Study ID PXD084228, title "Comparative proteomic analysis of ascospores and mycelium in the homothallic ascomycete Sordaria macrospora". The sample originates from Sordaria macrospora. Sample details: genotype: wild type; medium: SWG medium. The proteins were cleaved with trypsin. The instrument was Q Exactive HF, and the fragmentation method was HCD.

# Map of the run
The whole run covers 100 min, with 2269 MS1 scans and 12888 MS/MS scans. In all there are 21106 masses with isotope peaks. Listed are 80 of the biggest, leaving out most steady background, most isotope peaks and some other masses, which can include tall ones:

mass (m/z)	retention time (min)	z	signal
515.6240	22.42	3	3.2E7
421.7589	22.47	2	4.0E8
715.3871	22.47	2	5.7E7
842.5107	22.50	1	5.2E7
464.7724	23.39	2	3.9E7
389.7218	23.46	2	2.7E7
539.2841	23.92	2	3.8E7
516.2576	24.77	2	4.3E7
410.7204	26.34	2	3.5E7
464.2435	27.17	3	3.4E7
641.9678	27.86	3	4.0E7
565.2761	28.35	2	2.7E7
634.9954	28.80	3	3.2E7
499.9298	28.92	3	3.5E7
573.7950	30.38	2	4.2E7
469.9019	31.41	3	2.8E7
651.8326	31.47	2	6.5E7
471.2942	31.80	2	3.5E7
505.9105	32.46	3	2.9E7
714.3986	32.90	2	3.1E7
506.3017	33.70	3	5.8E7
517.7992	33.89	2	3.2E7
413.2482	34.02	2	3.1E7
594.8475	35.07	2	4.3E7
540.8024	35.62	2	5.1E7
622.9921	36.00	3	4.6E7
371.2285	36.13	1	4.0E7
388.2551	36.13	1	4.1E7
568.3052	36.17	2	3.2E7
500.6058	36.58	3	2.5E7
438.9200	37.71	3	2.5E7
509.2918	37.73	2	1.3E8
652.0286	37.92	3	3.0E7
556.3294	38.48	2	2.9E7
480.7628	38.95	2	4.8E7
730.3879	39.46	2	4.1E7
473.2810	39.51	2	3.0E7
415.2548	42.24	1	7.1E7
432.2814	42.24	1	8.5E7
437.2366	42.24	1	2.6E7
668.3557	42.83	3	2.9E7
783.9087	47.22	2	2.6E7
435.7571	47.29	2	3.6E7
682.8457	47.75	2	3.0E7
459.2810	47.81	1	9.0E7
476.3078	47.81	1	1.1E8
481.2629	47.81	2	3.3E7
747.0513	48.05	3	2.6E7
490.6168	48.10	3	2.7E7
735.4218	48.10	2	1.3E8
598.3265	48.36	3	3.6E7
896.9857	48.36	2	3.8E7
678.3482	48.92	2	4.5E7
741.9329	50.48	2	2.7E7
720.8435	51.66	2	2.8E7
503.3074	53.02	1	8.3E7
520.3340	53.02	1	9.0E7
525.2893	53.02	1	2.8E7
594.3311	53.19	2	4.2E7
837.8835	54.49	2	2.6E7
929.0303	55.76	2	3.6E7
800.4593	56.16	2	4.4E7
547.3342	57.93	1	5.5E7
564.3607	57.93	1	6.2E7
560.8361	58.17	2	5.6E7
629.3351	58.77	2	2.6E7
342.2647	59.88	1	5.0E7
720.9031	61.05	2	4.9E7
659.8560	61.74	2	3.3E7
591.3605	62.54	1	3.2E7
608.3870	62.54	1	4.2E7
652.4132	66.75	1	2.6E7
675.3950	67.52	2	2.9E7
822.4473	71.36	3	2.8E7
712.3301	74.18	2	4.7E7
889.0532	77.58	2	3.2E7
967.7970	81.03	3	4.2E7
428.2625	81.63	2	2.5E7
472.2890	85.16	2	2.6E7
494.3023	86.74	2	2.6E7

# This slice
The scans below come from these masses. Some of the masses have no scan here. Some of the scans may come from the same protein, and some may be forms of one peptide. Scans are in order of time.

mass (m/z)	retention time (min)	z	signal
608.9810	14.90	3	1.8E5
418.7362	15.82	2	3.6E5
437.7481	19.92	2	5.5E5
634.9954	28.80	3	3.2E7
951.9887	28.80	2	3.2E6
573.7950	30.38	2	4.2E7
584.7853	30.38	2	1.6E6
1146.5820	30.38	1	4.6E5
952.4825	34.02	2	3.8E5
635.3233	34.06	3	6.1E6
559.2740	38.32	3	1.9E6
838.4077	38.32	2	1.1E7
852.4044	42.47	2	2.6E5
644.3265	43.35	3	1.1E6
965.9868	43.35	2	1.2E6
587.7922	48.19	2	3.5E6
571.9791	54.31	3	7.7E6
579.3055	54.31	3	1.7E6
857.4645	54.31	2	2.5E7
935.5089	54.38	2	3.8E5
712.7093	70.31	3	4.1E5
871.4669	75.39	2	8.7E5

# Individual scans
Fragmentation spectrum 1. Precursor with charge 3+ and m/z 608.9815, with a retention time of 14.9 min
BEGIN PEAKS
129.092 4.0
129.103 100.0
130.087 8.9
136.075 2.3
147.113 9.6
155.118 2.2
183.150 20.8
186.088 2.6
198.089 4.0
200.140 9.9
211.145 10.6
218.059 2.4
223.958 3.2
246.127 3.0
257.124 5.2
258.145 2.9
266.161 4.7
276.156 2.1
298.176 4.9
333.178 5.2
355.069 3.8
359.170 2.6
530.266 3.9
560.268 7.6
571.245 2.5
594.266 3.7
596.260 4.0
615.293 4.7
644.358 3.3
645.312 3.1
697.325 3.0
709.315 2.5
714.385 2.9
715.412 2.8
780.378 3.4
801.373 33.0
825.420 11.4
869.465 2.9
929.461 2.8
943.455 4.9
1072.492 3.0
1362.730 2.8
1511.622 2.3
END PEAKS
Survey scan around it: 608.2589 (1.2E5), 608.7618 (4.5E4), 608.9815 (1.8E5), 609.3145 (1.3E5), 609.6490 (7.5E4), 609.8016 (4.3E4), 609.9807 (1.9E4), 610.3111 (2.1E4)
Matched peaks: 147.113 y1, 276.156 y2, 333.178 y3, 801.373 y7, 200.140 b2, 129.103 y1-18, 130.087 y1-17, 258.145 y2-18, 298.176 internal PLS, 560.268 internal PLSFD
Proposed peptide: AKPLSFDHKPQNEGEK
Confidence in the match: fairly confident, 90%
Source protein: Protein phosphatase 2C homolog 2 (SMACR_06516, A0A8S8ZGC1)

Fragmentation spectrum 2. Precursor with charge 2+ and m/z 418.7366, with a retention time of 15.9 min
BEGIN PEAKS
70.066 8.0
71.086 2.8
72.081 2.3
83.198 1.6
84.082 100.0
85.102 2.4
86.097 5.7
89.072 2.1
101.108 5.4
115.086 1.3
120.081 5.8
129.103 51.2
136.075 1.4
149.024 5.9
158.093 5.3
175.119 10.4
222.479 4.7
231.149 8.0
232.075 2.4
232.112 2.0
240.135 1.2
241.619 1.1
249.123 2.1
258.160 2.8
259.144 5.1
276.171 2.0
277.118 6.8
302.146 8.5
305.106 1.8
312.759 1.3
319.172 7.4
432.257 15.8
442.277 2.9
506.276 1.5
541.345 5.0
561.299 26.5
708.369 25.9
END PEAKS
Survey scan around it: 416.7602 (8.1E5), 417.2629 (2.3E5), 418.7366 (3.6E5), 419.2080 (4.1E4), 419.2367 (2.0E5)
Matched peaks: 175.119 y1, 319.172 y3, 432.257 y4, 561.299 y5, 708.369 y6, 276.171 b2, 158.093 y1-17, 302.146 y3-17, 258.160 b2-18, 259.144 b2-17, 101.108 a1, 84.082 Imm-K-17, 86.097 Imm-L/I, 120.081 Imm-F
Proposed peptide: KFEISGR
Confidence in the match: confident, 99%
Source protein: NADP-dependent oxidoreductase domain-containing protein (SMACR_00518, A0A8S9A5I5)

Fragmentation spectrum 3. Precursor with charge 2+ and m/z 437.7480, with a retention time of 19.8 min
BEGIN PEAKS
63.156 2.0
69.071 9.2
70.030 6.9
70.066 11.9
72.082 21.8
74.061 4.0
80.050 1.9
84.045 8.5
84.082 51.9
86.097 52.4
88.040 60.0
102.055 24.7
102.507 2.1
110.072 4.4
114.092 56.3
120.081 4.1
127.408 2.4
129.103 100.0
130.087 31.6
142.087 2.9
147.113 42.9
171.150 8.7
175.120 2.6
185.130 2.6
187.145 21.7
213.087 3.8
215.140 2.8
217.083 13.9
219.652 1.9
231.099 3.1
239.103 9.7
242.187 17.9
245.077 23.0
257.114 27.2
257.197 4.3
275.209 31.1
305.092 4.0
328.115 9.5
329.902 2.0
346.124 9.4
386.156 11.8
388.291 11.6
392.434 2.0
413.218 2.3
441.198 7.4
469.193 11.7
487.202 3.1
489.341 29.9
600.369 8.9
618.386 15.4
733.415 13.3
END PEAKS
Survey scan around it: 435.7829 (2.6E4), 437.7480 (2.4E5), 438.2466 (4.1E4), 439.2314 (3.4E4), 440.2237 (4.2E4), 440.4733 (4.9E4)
Matched peaks: 147.113 y1, 275.209 y2, 388.291 y3, 489.341 y4, 618.386 y5, 733.415 y6, 142.087 b1, 257.114 b2, 386.156 b3, 487.202 b4, 129.103 y1-18, 130.087 y1-17, 257.197 y2-18, 600.369 y5-18, 239.103 b2-18, 469.193 b4-18, 114.092 a1, 187.145 internal TL-28, 213.087 internal ET-18, 215.140 internal TL, 217.083 internal DE-28, 231.099 internal ET, 242.187 internal LK, 245.077 internal DE, 328.115 internal DET-18, 346.124 internal DET, 74.061 Imm-T, 84.045 Imm-E-18, 84.082 Imm-K-17, 86.097 Imm-L/I, 88.040 Imm-D, 102.055 Imm-E
Proposed peptide: [Formyl]-IDETLKK
Confidence in the match: fairly confident, 90%
Source protein: NADP-dependent oxidoreductase domain-containing protein (SMACR_00518, A0A8S9A5I5)

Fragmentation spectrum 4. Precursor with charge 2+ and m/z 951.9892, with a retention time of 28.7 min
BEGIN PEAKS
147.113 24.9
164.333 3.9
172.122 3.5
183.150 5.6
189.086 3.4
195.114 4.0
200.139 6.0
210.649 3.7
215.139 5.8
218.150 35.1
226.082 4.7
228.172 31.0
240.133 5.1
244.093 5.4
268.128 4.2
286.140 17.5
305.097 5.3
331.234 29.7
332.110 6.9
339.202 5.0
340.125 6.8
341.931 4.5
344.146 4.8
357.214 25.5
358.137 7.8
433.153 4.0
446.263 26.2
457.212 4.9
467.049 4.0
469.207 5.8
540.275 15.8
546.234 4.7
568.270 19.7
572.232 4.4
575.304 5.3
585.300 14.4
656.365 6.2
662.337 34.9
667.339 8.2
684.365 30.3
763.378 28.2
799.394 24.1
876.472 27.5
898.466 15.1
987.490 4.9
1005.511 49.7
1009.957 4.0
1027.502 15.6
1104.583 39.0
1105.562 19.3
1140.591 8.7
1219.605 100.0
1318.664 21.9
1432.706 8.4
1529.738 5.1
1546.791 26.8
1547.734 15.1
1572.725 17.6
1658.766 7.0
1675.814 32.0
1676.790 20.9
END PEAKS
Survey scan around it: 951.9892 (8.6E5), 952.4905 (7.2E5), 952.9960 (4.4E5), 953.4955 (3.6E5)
Matched peaks: 147.113 y1, 218.150 y2, 331.234 y3, 446.263 y4, 575.304 y5, 662.337 y6, 763.378 y7, 876.472 y8, 1005.511 y9, 1104.583 y10, 1219.605 y11, 1318.664 y12, 1432.706 y13, 1675.814 y15, 228.172 b2, 357.214 b3, 585.300 b5, 684.365 b6, 799.394 b7, 898.466 b8, 1027.502 b9, 1140.591 b10, 1572.725 b14, 200.139 y2-18, 987.490 y9-18, 1529.738 y14-17, 1658.766 y15-17, 339.202 b3-18, 568.270 b5-17, 667.339 b6-17, 189.086 internal TS, 215.139 internal LT, 226.082 internal EN-18, 244.093 internal EN, 332.110 internal SED, 340.125 internal ENN-18, 344.146 internal DVE, 358.137 internal ENN
Proposed peptide: VKENNVDVELTSEDLAK
Confidence in the match: confident, 99%
Source protein: NADP-dependent oxidoreductase domain-containing protein (SMACR_00518, A0A8S9A5I5)

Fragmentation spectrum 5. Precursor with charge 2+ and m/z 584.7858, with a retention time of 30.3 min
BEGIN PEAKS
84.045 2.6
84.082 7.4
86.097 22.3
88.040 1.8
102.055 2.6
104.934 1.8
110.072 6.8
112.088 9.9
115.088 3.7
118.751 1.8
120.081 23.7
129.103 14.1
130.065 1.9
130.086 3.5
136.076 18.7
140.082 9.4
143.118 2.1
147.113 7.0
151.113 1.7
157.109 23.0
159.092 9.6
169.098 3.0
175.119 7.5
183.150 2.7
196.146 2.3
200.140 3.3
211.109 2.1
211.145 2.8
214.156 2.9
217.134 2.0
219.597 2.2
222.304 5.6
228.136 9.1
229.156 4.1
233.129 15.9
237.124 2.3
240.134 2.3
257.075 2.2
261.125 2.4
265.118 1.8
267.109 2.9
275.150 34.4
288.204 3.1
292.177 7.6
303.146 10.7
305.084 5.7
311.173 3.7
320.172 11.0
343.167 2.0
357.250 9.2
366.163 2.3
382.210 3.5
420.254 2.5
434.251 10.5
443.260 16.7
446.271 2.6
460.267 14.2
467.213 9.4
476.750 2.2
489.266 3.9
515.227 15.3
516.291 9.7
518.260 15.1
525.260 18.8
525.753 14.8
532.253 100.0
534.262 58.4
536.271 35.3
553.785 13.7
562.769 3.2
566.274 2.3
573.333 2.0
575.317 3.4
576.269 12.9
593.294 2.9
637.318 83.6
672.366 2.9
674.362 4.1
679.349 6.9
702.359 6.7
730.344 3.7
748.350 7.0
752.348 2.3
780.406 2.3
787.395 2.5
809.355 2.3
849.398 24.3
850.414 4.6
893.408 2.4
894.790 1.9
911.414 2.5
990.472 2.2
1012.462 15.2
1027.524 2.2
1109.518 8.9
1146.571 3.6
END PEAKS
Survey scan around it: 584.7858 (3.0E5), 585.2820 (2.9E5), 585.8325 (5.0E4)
Matched peaks: 257.075 y2, 467.213 y4, 637.318 y6, 752.348 y7, 849.398 y8, 1012.462 y9, 320.172 b2, 532.253 b4, 702.359 b6, 525.260 b9^2, 102.055 y1-18, 303.146 b2-17, 515.227 b4-17, 343.167 b6-17^2, 292.177 a2, 674.362 a6, 576.269 precursor-17^2, 183.150 internal PI-28, 211.145 internal PI, 233.129 internal YP-28, 261.125 internal YP, 86.097 Imm-L/I, 88.040 Imm-D, 112.088 Imm-R-17, 136.076 Imm-Y
Proposed peptide: RYPDAVPIDT, carrying a sodium ion in place of a proton (+21.982 Da) at an undetermined site
Confidence in the match: fairly confident, 90%
Source protein: NADP-dependent oxidoreductase domain-containing protein (SMACR_00518, A0A8S9A5I5)

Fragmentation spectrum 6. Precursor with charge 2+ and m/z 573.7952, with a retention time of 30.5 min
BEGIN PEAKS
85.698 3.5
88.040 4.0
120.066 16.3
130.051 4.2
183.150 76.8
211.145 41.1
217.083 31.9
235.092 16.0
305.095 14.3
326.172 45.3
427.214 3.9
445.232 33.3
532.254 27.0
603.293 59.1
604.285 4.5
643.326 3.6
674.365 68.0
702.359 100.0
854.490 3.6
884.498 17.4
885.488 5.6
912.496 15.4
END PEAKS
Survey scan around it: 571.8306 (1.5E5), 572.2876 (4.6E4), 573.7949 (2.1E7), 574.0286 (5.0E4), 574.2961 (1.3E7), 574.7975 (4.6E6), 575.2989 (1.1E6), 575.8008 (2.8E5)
Compared with scan 5, this peptide measures about 21.98 Da lighter. Shared peaks include scan 5's b4 and b6. Shifted by that mass: that scan's y2 to 235.092, y4 to 445.232.
Matched peaks: 120.066 y1, 235.092 y2, 445.232 y4, 532.254 b4, 603.293 b5, 702.359 b6, 912.496 b8, 217.083 y2-18, 674.365 a6, 884.498 a8, 183.150 internal PI-28, 211.145 internal PI, 326.172 internal PID, 88.040 Imm-D
Proposed peptide: RYPDAVPIDT
Confidence in the match: confident, 99%
Source protein: NADP-dependent oxidoreductase domain-containing protein (SMACR_00518, A0A8S9A5I5)

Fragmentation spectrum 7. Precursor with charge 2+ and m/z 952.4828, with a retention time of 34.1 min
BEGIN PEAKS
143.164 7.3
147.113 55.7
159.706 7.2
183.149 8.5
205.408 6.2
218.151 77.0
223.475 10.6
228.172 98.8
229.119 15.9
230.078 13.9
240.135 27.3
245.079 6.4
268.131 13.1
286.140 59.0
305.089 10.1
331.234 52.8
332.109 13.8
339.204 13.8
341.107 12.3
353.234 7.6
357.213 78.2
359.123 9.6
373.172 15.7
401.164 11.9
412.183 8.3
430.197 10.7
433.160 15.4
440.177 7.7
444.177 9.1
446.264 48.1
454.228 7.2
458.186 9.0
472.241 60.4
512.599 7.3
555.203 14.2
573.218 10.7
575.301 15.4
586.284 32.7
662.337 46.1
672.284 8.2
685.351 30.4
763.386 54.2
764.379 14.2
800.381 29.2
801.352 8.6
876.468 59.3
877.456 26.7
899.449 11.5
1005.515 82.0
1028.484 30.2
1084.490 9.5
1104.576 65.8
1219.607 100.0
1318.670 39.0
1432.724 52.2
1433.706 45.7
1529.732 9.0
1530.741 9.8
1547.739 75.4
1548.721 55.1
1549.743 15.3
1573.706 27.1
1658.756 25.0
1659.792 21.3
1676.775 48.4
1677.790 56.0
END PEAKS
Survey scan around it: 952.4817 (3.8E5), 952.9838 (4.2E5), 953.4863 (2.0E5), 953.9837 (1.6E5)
Against scan 4, the neutral mass is about 0.99 Da heavier. Recurring here: that scan's y6, y7, y8, y9, y10, y11, y12 and y13. Shifted by that mass: scan 4's b5 to 586.284, b6 to 685.351, b7 to 800.381, b8 to 899.449, b9 to 1028.484.
Matched peaks: 147.113 y1, 218.151 y2, 331.234 y3, 446.264 y4, 575.301 y5, 662.337 y6, 763.386 y7, 876.468 y8, 1005.515 y9, 1104.576 y10, 1219.607 y11, 1318.670 y12, 1432.724 y13, 1547.739 y14, 1676.775 y15, 228.172 b2, 357.213 b3, 472.241 b4, 586.284 b5, 685.351 b6, 800.381 b7, 899.449 b8, 1028.484 b9, 1573.706 b14, 1529.732 y14-18, 1530.741 y14-17, 1658.756 y15-18, 339.204 b3-18, 454.228 b4-18, 229.119 internal VE, 230.078 internal N[Deamidated]N, 245.079 internal EN[Deamidated], 332.109 internal SED, 359.123 internal EN[Deamidated]N, 373.172 internal KEN[Deamidated], 433.160 internal TSED, 458.186 internal EN[Deamidated]NV, 1677.790 y15 M+1
Proposed peptide: VKEN[Deamidated]NVDVELTSEDLAK
Confidence in the match: fairly confident, 90%
Other candidates: VKENN[Deamidated]VDVELTSEDLAK - doubtful, 10%
The fragments leave the site open.
Source protein: NADP-dependent oxidoreductase domain-containing protein (SMACR_00518, A0A8S9A5I5)

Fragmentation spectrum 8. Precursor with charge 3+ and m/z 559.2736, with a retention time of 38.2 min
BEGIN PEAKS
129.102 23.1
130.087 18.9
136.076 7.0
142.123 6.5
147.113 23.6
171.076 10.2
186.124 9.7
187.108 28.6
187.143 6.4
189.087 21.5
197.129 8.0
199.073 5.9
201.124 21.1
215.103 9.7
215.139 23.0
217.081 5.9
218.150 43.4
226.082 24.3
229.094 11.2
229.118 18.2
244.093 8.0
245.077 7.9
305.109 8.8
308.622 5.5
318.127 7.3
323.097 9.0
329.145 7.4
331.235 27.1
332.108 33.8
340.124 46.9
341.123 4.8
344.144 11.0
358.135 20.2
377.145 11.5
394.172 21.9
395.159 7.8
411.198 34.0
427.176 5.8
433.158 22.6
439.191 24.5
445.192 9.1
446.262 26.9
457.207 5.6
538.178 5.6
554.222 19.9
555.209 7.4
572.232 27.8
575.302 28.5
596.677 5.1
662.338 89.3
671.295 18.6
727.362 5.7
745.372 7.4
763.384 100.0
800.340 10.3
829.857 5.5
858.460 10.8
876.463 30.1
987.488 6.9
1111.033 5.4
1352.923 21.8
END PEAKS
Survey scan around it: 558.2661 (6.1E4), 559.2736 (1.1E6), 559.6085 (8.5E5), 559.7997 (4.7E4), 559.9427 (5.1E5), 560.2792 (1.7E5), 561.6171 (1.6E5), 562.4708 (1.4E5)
Against scan 4, the neutral mass is about 227.16 Da lighter. The peaks in common include that scan's y1, y2, y3, y4, y5, y6, y7 and y8. Moved by the same mass: scan 4's b5 to 358.135 (b3 here), b6 to 457.207 (b4 here), b7 to 572.232 (b5 here), b8 to 671.295 (b6 here), b9 to 800.340 (b7 here).
Matched peaks: 147.113 y1, 218.150 y2, 331.235 y3, 446.262 y4, 575.302 y5, 662.338 y6, 763.384 y7, 876.463 y8, 244.093 b2, 358.135 b3, 457.207 b4, 572.232 b5, 671.295 b6, 800.340 b7, 129.102 y1-18, 130.087 y1-17, 201.124 y2-17, 745.372 y7-18, 858.460 y8-18, 226.082 b2-18, 340.124 b3-18, 439.191 b4-18, 554.222 b5-18, 555.209 b5-17, 171.076 internal TS-18, 187.108 internal VD-28, 187.143 internal LT-28, 189.087 internal TS, 197.129 internal LT-18, 199.073 internal SE-18, 215.103 internal VD, 215.139 internal LT, 217.081 internal SE, 229.094 internal NN, 229.118 internal VE, 245.077 internal ED, 329.145 internal NVD, 332.108 internal SED, 344.144 internal DVE, 433.158 internal TSED, 445.192 internal SEDL
Proposed peptide: ENNVDVELTSEDLAK
Confidence in the match: confident, 99%
Source protein: NADP-dependent oxidoreductase domain-containing protein (SMACR_00518, A0A8S9A5I5)

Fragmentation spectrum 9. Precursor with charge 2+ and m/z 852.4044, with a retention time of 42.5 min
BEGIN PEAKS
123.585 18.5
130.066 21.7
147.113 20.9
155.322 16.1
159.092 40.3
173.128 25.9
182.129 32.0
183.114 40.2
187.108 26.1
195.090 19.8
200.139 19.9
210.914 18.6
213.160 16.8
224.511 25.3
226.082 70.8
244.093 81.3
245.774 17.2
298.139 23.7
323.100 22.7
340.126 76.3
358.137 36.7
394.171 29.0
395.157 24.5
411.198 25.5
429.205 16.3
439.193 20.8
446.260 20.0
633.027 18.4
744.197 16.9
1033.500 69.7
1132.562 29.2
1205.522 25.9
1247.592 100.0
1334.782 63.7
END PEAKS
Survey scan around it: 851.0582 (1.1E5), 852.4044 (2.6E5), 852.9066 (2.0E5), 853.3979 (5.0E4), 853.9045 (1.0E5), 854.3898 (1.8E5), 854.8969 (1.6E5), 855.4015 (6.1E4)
Compared with scan 8, this peptide measures about 28.00 Da heavier. Recurring here: that scan's b2, b3, y1 and y4.
Matched peaks: 147.113 y1, 446.260 y4, 1033.500 y9, 1132.562 y10, 1247.592 y11, 244.093 b2, 358.137 b3, 200.139 y2-18, 226.082 b2-18, 340.126 b3-18, 439.193 b4-18
Proposed peptide: ENNVDVELTS[Formyl]EDLAK
Confidence in the match: leaning, 65%
Other candidates: ENNVDVELT[Formyl]SEDLAK - doubtful, 25%
The fragments leave the site open.
Source protein: NADP-dependent oxidoreductase domain-containing protein (SMACR_00518, A0A8S9A5I5)

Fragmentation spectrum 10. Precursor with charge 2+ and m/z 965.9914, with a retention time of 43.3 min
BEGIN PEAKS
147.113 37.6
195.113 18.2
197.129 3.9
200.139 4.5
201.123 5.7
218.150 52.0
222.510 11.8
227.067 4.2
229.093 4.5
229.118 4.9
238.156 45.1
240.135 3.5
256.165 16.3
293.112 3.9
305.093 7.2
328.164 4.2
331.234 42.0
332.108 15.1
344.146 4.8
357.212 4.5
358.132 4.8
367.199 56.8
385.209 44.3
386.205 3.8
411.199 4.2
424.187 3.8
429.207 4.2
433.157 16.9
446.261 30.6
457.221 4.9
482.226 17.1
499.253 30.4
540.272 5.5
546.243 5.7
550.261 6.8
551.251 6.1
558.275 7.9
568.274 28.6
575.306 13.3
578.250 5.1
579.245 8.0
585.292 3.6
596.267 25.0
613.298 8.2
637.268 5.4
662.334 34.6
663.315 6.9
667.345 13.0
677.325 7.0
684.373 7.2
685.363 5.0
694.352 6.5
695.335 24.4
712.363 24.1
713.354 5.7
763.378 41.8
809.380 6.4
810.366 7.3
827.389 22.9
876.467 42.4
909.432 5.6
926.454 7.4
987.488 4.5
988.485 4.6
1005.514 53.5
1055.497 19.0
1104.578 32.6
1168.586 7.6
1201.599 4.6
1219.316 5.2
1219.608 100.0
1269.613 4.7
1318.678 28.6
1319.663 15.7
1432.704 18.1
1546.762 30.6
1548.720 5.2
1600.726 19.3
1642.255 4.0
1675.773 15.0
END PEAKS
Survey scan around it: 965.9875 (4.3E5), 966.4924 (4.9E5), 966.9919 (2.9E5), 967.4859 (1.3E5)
Compared with scan 4, this peptide measures about 28.00 Da heavier. The peaks in common include scan 4's y6, y7, y8, y9, y10, y11, y12 and y13. Shifted by that mass: scan 4's b3 to 385.209, b5 to 613.298, b6 to 712.363, b7 to 827.389, b8 to 926.454.
Matched peaks: 147.113 y1, 218.150 y2, 331.234 y3, 446.261 y4, 575.306 y5, 662.334 y6, 763.378 y7, 876.467 y8, 1005.514 y9, 1104.578 y10, 1219.608 y11, 1318.678 y12, 1432.704 y13, 1546.762 y14, 1675.773 y15, 256.165 b2, 385.209 b3, 499.253 b4, 613.298 b5, 712.363 b6, 827.389 b7, 926.454 b8, 1055.497 b9, 1168.586 b10, 1269.613 b11, 1600.726 b14, 200.139 y2-18, 201.123 y2-17, 558.275 y5-17, 987.488 y9-18, 988.485 y9-17, 1201.599 y11-18, 238.156 b2-18, 367.199 b3-18, 482.226 b4-17, 596.267 b5-17, 694.352 b6-18, 695.335 b6-17, 809.380 b7-18, 810.366 b7-17, 909.432 b8-17, 357.212 a3, 229.093 internal NN, 229.118 internal VE, 328.164 internal NNV, 332.108 internal SED, 344.146 internal DVE, 433.157 internal TSED
Proposed peptide: [Formyl]-VKENNVDVELTSEDLAK
Confidence in the match: fairly confident, 90%
Source protein: NADP-dependent oxidoreductase domain-containing protein (SMACR_00518, A0A8S9A5I5)

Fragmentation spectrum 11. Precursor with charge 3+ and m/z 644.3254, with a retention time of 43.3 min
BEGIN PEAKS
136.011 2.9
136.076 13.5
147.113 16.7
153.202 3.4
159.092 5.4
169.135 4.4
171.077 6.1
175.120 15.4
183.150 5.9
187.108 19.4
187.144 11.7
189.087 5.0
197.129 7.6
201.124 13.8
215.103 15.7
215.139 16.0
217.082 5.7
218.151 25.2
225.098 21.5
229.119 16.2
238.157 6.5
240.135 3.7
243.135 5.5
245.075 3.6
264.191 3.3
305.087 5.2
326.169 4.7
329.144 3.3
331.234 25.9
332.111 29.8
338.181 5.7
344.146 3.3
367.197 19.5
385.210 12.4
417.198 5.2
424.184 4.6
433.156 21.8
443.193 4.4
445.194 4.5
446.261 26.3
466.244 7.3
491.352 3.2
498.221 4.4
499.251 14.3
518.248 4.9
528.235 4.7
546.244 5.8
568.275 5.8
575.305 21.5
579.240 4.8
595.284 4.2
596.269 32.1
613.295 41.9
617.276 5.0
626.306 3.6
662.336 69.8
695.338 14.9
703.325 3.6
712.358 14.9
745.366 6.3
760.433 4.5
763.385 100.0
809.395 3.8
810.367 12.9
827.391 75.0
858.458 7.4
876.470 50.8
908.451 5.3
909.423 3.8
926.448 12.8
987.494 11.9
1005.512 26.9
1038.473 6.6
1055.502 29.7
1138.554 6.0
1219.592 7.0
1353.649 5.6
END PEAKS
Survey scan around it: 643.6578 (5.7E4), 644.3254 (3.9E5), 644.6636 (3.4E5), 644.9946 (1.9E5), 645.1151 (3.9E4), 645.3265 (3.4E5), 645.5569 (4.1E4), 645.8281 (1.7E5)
The same neutral mass as scan 10, in a different charge state and at about the same time. The peaks in common include scan 10's y2, y3, y4, y5, y6, y7, y8 and y9.
Matched peaks: 147.113 y1, 218.151 y2, 331.234 y3, 446.261 y4, 575.305 y5, 662.336 y6, 763.385 y7, 876.470 y8, 1005.512 y9, 385.210 b3, 499.251 b4, 613.295 b5, 712.358 b6, 827.391 b7, 1055.502 b9, 201.124 y2-17, 858.458 y8-18, 987.494 y9-18, 238.157 b2-18, 367.197 b3-18, 595.284 b5-18, 596.269 b5-17, 695.338 b6-17, 810.367 b7-17, 908.451 b8-18, 1038.473 b9-17, 171.077 internal TS-18, 187.108 internal VD-28, 187.144 internal LT-28, 189.087 internal TS, 197.129 internal LT-18, 215.103 internal VD, 215.139 internal LT, 217.082 internal SE, 229.119 internal VE, 243.135 internal EL, 245.075 internal ED, 329.144 internal NVD, 332.111 internal SED, 344.146 internal DVE, 433.156 internal TSED, 445.194 internal SEDL
Proposed peptide: [Formyl]-VKENNVDVELTSEDLAK
Confidence in the match: fairly confident, 90%
Source protein: NADP-dependent oxidoreductase domain-containing protein (SMACR_00518, A0A8S9A5I5)

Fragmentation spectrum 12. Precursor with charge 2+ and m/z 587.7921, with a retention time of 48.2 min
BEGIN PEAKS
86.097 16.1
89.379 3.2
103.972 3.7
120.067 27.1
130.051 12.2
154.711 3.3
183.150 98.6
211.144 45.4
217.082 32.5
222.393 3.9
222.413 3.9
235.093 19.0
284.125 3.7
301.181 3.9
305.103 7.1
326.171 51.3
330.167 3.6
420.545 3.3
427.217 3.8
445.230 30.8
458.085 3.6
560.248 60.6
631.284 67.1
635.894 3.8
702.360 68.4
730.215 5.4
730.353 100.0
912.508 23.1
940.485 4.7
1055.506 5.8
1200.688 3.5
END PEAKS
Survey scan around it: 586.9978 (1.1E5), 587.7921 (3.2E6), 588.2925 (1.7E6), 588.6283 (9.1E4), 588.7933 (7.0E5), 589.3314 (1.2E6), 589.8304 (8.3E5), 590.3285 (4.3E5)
Matched peaks: no ion series assigned
Proposed peptide: no reliable match

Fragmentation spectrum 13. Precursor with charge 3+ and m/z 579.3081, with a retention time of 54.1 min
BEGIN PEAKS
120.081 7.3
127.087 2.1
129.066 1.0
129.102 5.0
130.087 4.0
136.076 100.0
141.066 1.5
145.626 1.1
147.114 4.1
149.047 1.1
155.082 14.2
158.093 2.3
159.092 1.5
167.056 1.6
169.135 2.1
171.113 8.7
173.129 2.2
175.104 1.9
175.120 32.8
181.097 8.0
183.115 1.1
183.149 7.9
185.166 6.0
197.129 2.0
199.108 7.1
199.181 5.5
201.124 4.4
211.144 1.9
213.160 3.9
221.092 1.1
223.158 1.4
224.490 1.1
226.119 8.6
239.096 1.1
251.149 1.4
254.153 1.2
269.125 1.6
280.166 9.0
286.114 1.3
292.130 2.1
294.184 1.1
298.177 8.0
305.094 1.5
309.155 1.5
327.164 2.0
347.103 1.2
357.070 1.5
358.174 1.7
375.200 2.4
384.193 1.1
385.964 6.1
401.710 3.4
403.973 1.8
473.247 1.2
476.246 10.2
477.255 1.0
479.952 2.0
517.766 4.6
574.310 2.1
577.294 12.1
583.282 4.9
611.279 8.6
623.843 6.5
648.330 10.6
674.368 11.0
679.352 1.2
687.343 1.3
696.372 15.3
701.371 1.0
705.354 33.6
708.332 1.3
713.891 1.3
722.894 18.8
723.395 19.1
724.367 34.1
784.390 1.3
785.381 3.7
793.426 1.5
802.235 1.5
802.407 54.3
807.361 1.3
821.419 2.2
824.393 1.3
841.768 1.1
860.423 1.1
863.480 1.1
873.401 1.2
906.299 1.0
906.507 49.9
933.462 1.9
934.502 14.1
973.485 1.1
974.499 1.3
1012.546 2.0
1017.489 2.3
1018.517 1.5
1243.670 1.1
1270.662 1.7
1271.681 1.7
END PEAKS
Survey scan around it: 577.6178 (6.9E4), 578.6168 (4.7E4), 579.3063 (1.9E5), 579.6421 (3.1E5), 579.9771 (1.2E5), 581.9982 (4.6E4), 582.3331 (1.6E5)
Matched peaks: no ion series assigned
Proposed peptide: not identified

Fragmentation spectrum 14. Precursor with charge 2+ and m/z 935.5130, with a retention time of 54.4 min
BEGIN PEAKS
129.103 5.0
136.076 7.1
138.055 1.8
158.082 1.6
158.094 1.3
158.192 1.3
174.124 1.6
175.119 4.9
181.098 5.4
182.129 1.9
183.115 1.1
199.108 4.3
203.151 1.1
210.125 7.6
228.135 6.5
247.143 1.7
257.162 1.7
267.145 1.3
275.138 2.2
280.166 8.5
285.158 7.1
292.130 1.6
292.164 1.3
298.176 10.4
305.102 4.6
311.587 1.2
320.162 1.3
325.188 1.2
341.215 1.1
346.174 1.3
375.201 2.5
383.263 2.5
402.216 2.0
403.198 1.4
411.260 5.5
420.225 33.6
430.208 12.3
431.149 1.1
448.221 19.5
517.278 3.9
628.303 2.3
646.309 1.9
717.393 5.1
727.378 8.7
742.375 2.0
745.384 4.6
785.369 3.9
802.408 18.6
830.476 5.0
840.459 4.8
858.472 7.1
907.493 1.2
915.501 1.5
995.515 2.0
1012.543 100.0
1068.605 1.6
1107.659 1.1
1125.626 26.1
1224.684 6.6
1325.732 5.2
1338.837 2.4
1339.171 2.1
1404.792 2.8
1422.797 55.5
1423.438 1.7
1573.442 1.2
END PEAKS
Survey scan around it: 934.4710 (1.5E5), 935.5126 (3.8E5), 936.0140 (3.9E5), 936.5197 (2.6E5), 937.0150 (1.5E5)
Matched peaks: 175.119 y1, 375.201 y3, 802.408 y8, 915.501 y9, 1012.543 y10, 1125.626 y11, 1224.684 y12, 1325.732 y13, 1422.797 y14, 228.135 b2, 285.158 b3, 448.221 b4, 646.309 b6, 745.384 b7, 858.472 b8, 1068.605 b10, 158.094 y1-17, 785.369 y8-17, 995.515 y10-17, 1404.792 y14-18, 210.125 b2-18, 267.145 b3-18, 430.208 b4-18, 628.303 b6-18, 727.378 b7-18, 840.459 b8-18, 129.103 a1, 257.162 a3, 420.225 a4, 717.393 a7, 830.476 a8, 181.098 internal PT-18, 199.108 internal PT, 280.166 internal PTV-18, 292.130 internal AGY, 298.176 internal PTV, 411.260 internal PTVI, 136.076 Imm-Y
Proposed peptide: [Formyl]-KAGYPTVIPIPGATTAER
Confidence in the match: tentative, 40%
Other candidates: K[Formyl]AGYPTVIPIPGATTAER - doubtful, 10%
The fragments leave the site open.
Source protein: NADP-dependent oxidoreductase domain-containing protein (SMACR_00518, A0A8S9A5I5), if the peptide is right

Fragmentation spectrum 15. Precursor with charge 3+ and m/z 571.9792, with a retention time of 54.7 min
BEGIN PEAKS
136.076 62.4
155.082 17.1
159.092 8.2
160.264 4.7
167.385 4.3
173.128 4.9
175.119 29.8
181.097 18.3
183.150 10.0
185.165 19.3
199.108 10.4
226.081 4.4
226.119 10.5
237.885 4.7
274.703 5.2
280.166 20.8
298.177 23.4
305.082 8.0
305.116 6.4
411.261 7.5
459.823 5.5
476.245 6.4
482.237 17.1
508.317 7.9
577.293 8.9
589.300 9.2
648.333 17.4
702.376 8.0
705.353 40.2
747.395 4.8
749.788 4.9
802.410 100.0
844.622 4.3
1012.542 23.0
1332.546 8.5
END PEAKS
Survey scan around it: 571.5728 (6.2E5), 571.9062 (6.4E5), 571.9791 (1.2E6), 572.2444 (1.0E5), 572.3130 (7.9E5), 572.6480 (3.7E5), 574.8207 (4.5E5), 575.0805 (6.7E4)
Matched peaks: 175.119 y1, 476.245 y4, 577.293 y5, 648.333 y6, 705.353 y7, 802.410 y8, 1012.542 y10, 589.300 b6, 702.376 b7, 155.082 internal PG, 181.097 internal PT-18, 199.108 internal PT, 226.119 internal PGA, 280.166 internal PTV-18, 298.177 internal PTV, 411.261 internal PTVI, 508.317 internal PTVIP, 136.076 Imm-Y
Proposed peptide: AGYPTVIPIPGATTAER
Confidence in the match: confident, 99%
Source protein: NADP-dependent oxidoreductase domain-containing protein (SMACR_00518, A0A8S9A5I5)

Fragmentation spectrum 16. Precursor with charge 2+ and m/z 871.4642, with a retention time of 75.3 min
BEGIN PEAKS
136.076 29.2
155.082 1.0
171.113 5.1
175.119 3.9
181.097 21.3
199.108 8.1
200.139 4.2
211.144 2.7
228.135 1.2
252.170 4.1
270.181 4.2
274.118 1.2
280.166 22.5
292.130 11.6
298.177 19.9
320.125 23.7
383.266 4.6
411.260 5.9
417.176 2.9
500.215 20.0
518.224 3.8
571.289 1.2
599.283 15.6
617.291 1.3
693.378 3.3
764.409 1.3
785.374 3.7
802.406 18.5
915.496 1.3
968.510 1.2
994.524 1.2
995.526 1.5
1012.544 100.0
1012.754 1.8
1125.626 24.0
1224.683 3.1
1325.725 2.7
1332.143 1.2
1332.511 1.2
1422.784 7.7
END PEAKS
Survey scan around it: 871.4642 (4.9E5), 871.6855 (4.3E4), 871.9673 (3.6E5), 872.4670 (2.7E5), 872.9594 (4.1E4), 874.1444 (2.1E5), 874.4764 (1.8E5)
Relative to scan 15, this peptide measures about 28.00 Da heavier. Recurring here: scan 15's y1, y8 and y10. Moved by the same mass: scan 15's b6 to 617.291.
Matched peaks: 175.119 y1, 802.406 y8, 915.496 y9, 1012.544 y10, 1125.626 y11, 1224.683 y12, 1325.725 y13, 1422.784 y14, 320.125 b3, 417.176 b4, 518.224 b5, 617.291 b6, 785.374 y8-17, 994.524 y10-18, 995.526 y10-17, 500.215 b5-18, 599.283 b6-18, 292.130 a3, 155.082 internal PG, 171.113 internal PT-28, 181.097 internal PT-18, 199.108 internal PT, 211.144 internal IP, 280.166 internal PTV-18, 298.177 internal PTV, 411.260 internal PTVI, 136.076 Imm-Y
Proposed peptide: [Formyl]-AGYPTVIPIPGATTAER
Confidence in the match: fairly confident, 85%
Source protein: NADP-dependent oxidoreductase domain-containing protein (SMACR_00518, A0A8S9A5I5)

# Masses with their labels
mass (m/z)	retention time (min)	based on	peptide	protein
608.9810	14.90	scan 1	AKPLSFDHKPQNEGEK	Protein phosphatase 2C homolog 2 (A0A8S8ZGC1)
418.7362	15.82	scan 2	KFEISGR	NADP-dependent oxidoreductase domain-containing protein (A0A8S9A5I5)
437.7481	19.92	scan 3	[Formyl]-IDETLKK	NADP-dependent oxidoreductase domain-containing protein (A0A8S9A5I5)
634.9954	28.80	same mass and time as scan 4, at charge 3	VKENNVDVELTSEDLAK	NADP-dependent oxidoreductase domain-containing protein (A0A8S9A5I5)
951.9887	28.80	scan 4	VKENNVDVELTSEDLAK	NADP-dependent oxidoreductase domain-containing protein (A0A8S9A5I5)
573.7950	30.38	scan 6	RYPDAVPIDT	NADP-dependent oxidoreductase domain-containing protein (A0A8S9A5I5)
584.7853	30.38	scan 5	RYPDAVPIDT and a sodium ion in place of a proton (+21.982 Da), position not fixed by the fragments	NADP-dependent oxidoreductase domain-containing protein (A0A8S9A5I5)
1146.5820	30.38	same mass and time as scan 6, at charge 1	RYPDAVPIDT	NADP-dependent oxidoreductase domain-containing protein (A0A8S9A5I5)
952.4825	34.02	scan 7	VKEN[Deamidated]NVDVELTSEDLAK (site uncertain)	NADP-dependent oxidoreductase domain-containing protein (A0A8S9A5I5)
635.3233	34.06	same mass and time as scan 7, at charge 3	VKEN[Deamidated]NVDVELTSEDLAK (site uncertain)	NADP-dependent oxidoreductase domain-containing protein (A0A8S9A5I5)
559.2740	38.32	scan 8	ENNVDVELTSEDLAK	NADP-dependent oxidoreductase domain-containing protein (A0A8S9A5I5)
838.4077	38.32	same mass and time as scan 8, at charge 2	ENNVDVELTSEDLAK	NADP-dependent oxidoreductase domain-containing protein (A0A8S9A5I5)
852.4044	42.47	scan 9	ENNVDVELTS[Formyl]EDLAK (site uncertain)	NADP-dependent oxidoreductase domain-containing protein (A0A8S9A5I5)
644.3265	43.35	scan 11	[Formyl]-VKENNVDVELTSEDLAK	NADP-dependent oxidoreductase domain-containing protein (A0A8S9A5I5)
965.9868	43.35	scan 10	[Formyl]-VKENNVDVELTSEDLAK	NADP-dependent oxidoreductase domain-containing protein (A0A8S9A5I5)
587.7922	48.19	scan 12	not assigned	-
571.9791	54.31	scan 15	AGYPTVIPIPGATTAER	NADP-dependent oxidoreductase domain-containing protein (A0A8S9A5I5)
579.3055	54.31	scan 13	not assigned	-
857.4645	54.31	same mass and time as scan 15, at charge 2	AGYPTVIPIPGATTAER	NADP-dependent oxidoreductase domain-containing protein (A0A8S9A5I5)
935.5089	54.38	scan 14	[Formyl]-KAGYPTVIPIPGATTAER (only a guess)	NADP-dependent oxidoreductase domain-containing protein (A0A8S9A5I5), if the peptide is right
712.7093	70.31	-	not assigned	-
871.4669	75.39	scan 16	[Formyl]-AGYPTVIPIPGATTAER	NADP-dependent oxidoreductase domain-containing protein (A0A8S9A5I5)

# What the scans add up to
- Scans 2, 3, 4, 5, 6, 7, 8, 9, 10, 11, 15 and 16: 6 peptides of NADP-dependent oxidoreductase domain-containing protein (SMACR_00518, A0A8S9A5I5). These scans cover residues 273-329 of its 329 residues. Scan 14 may belong here too.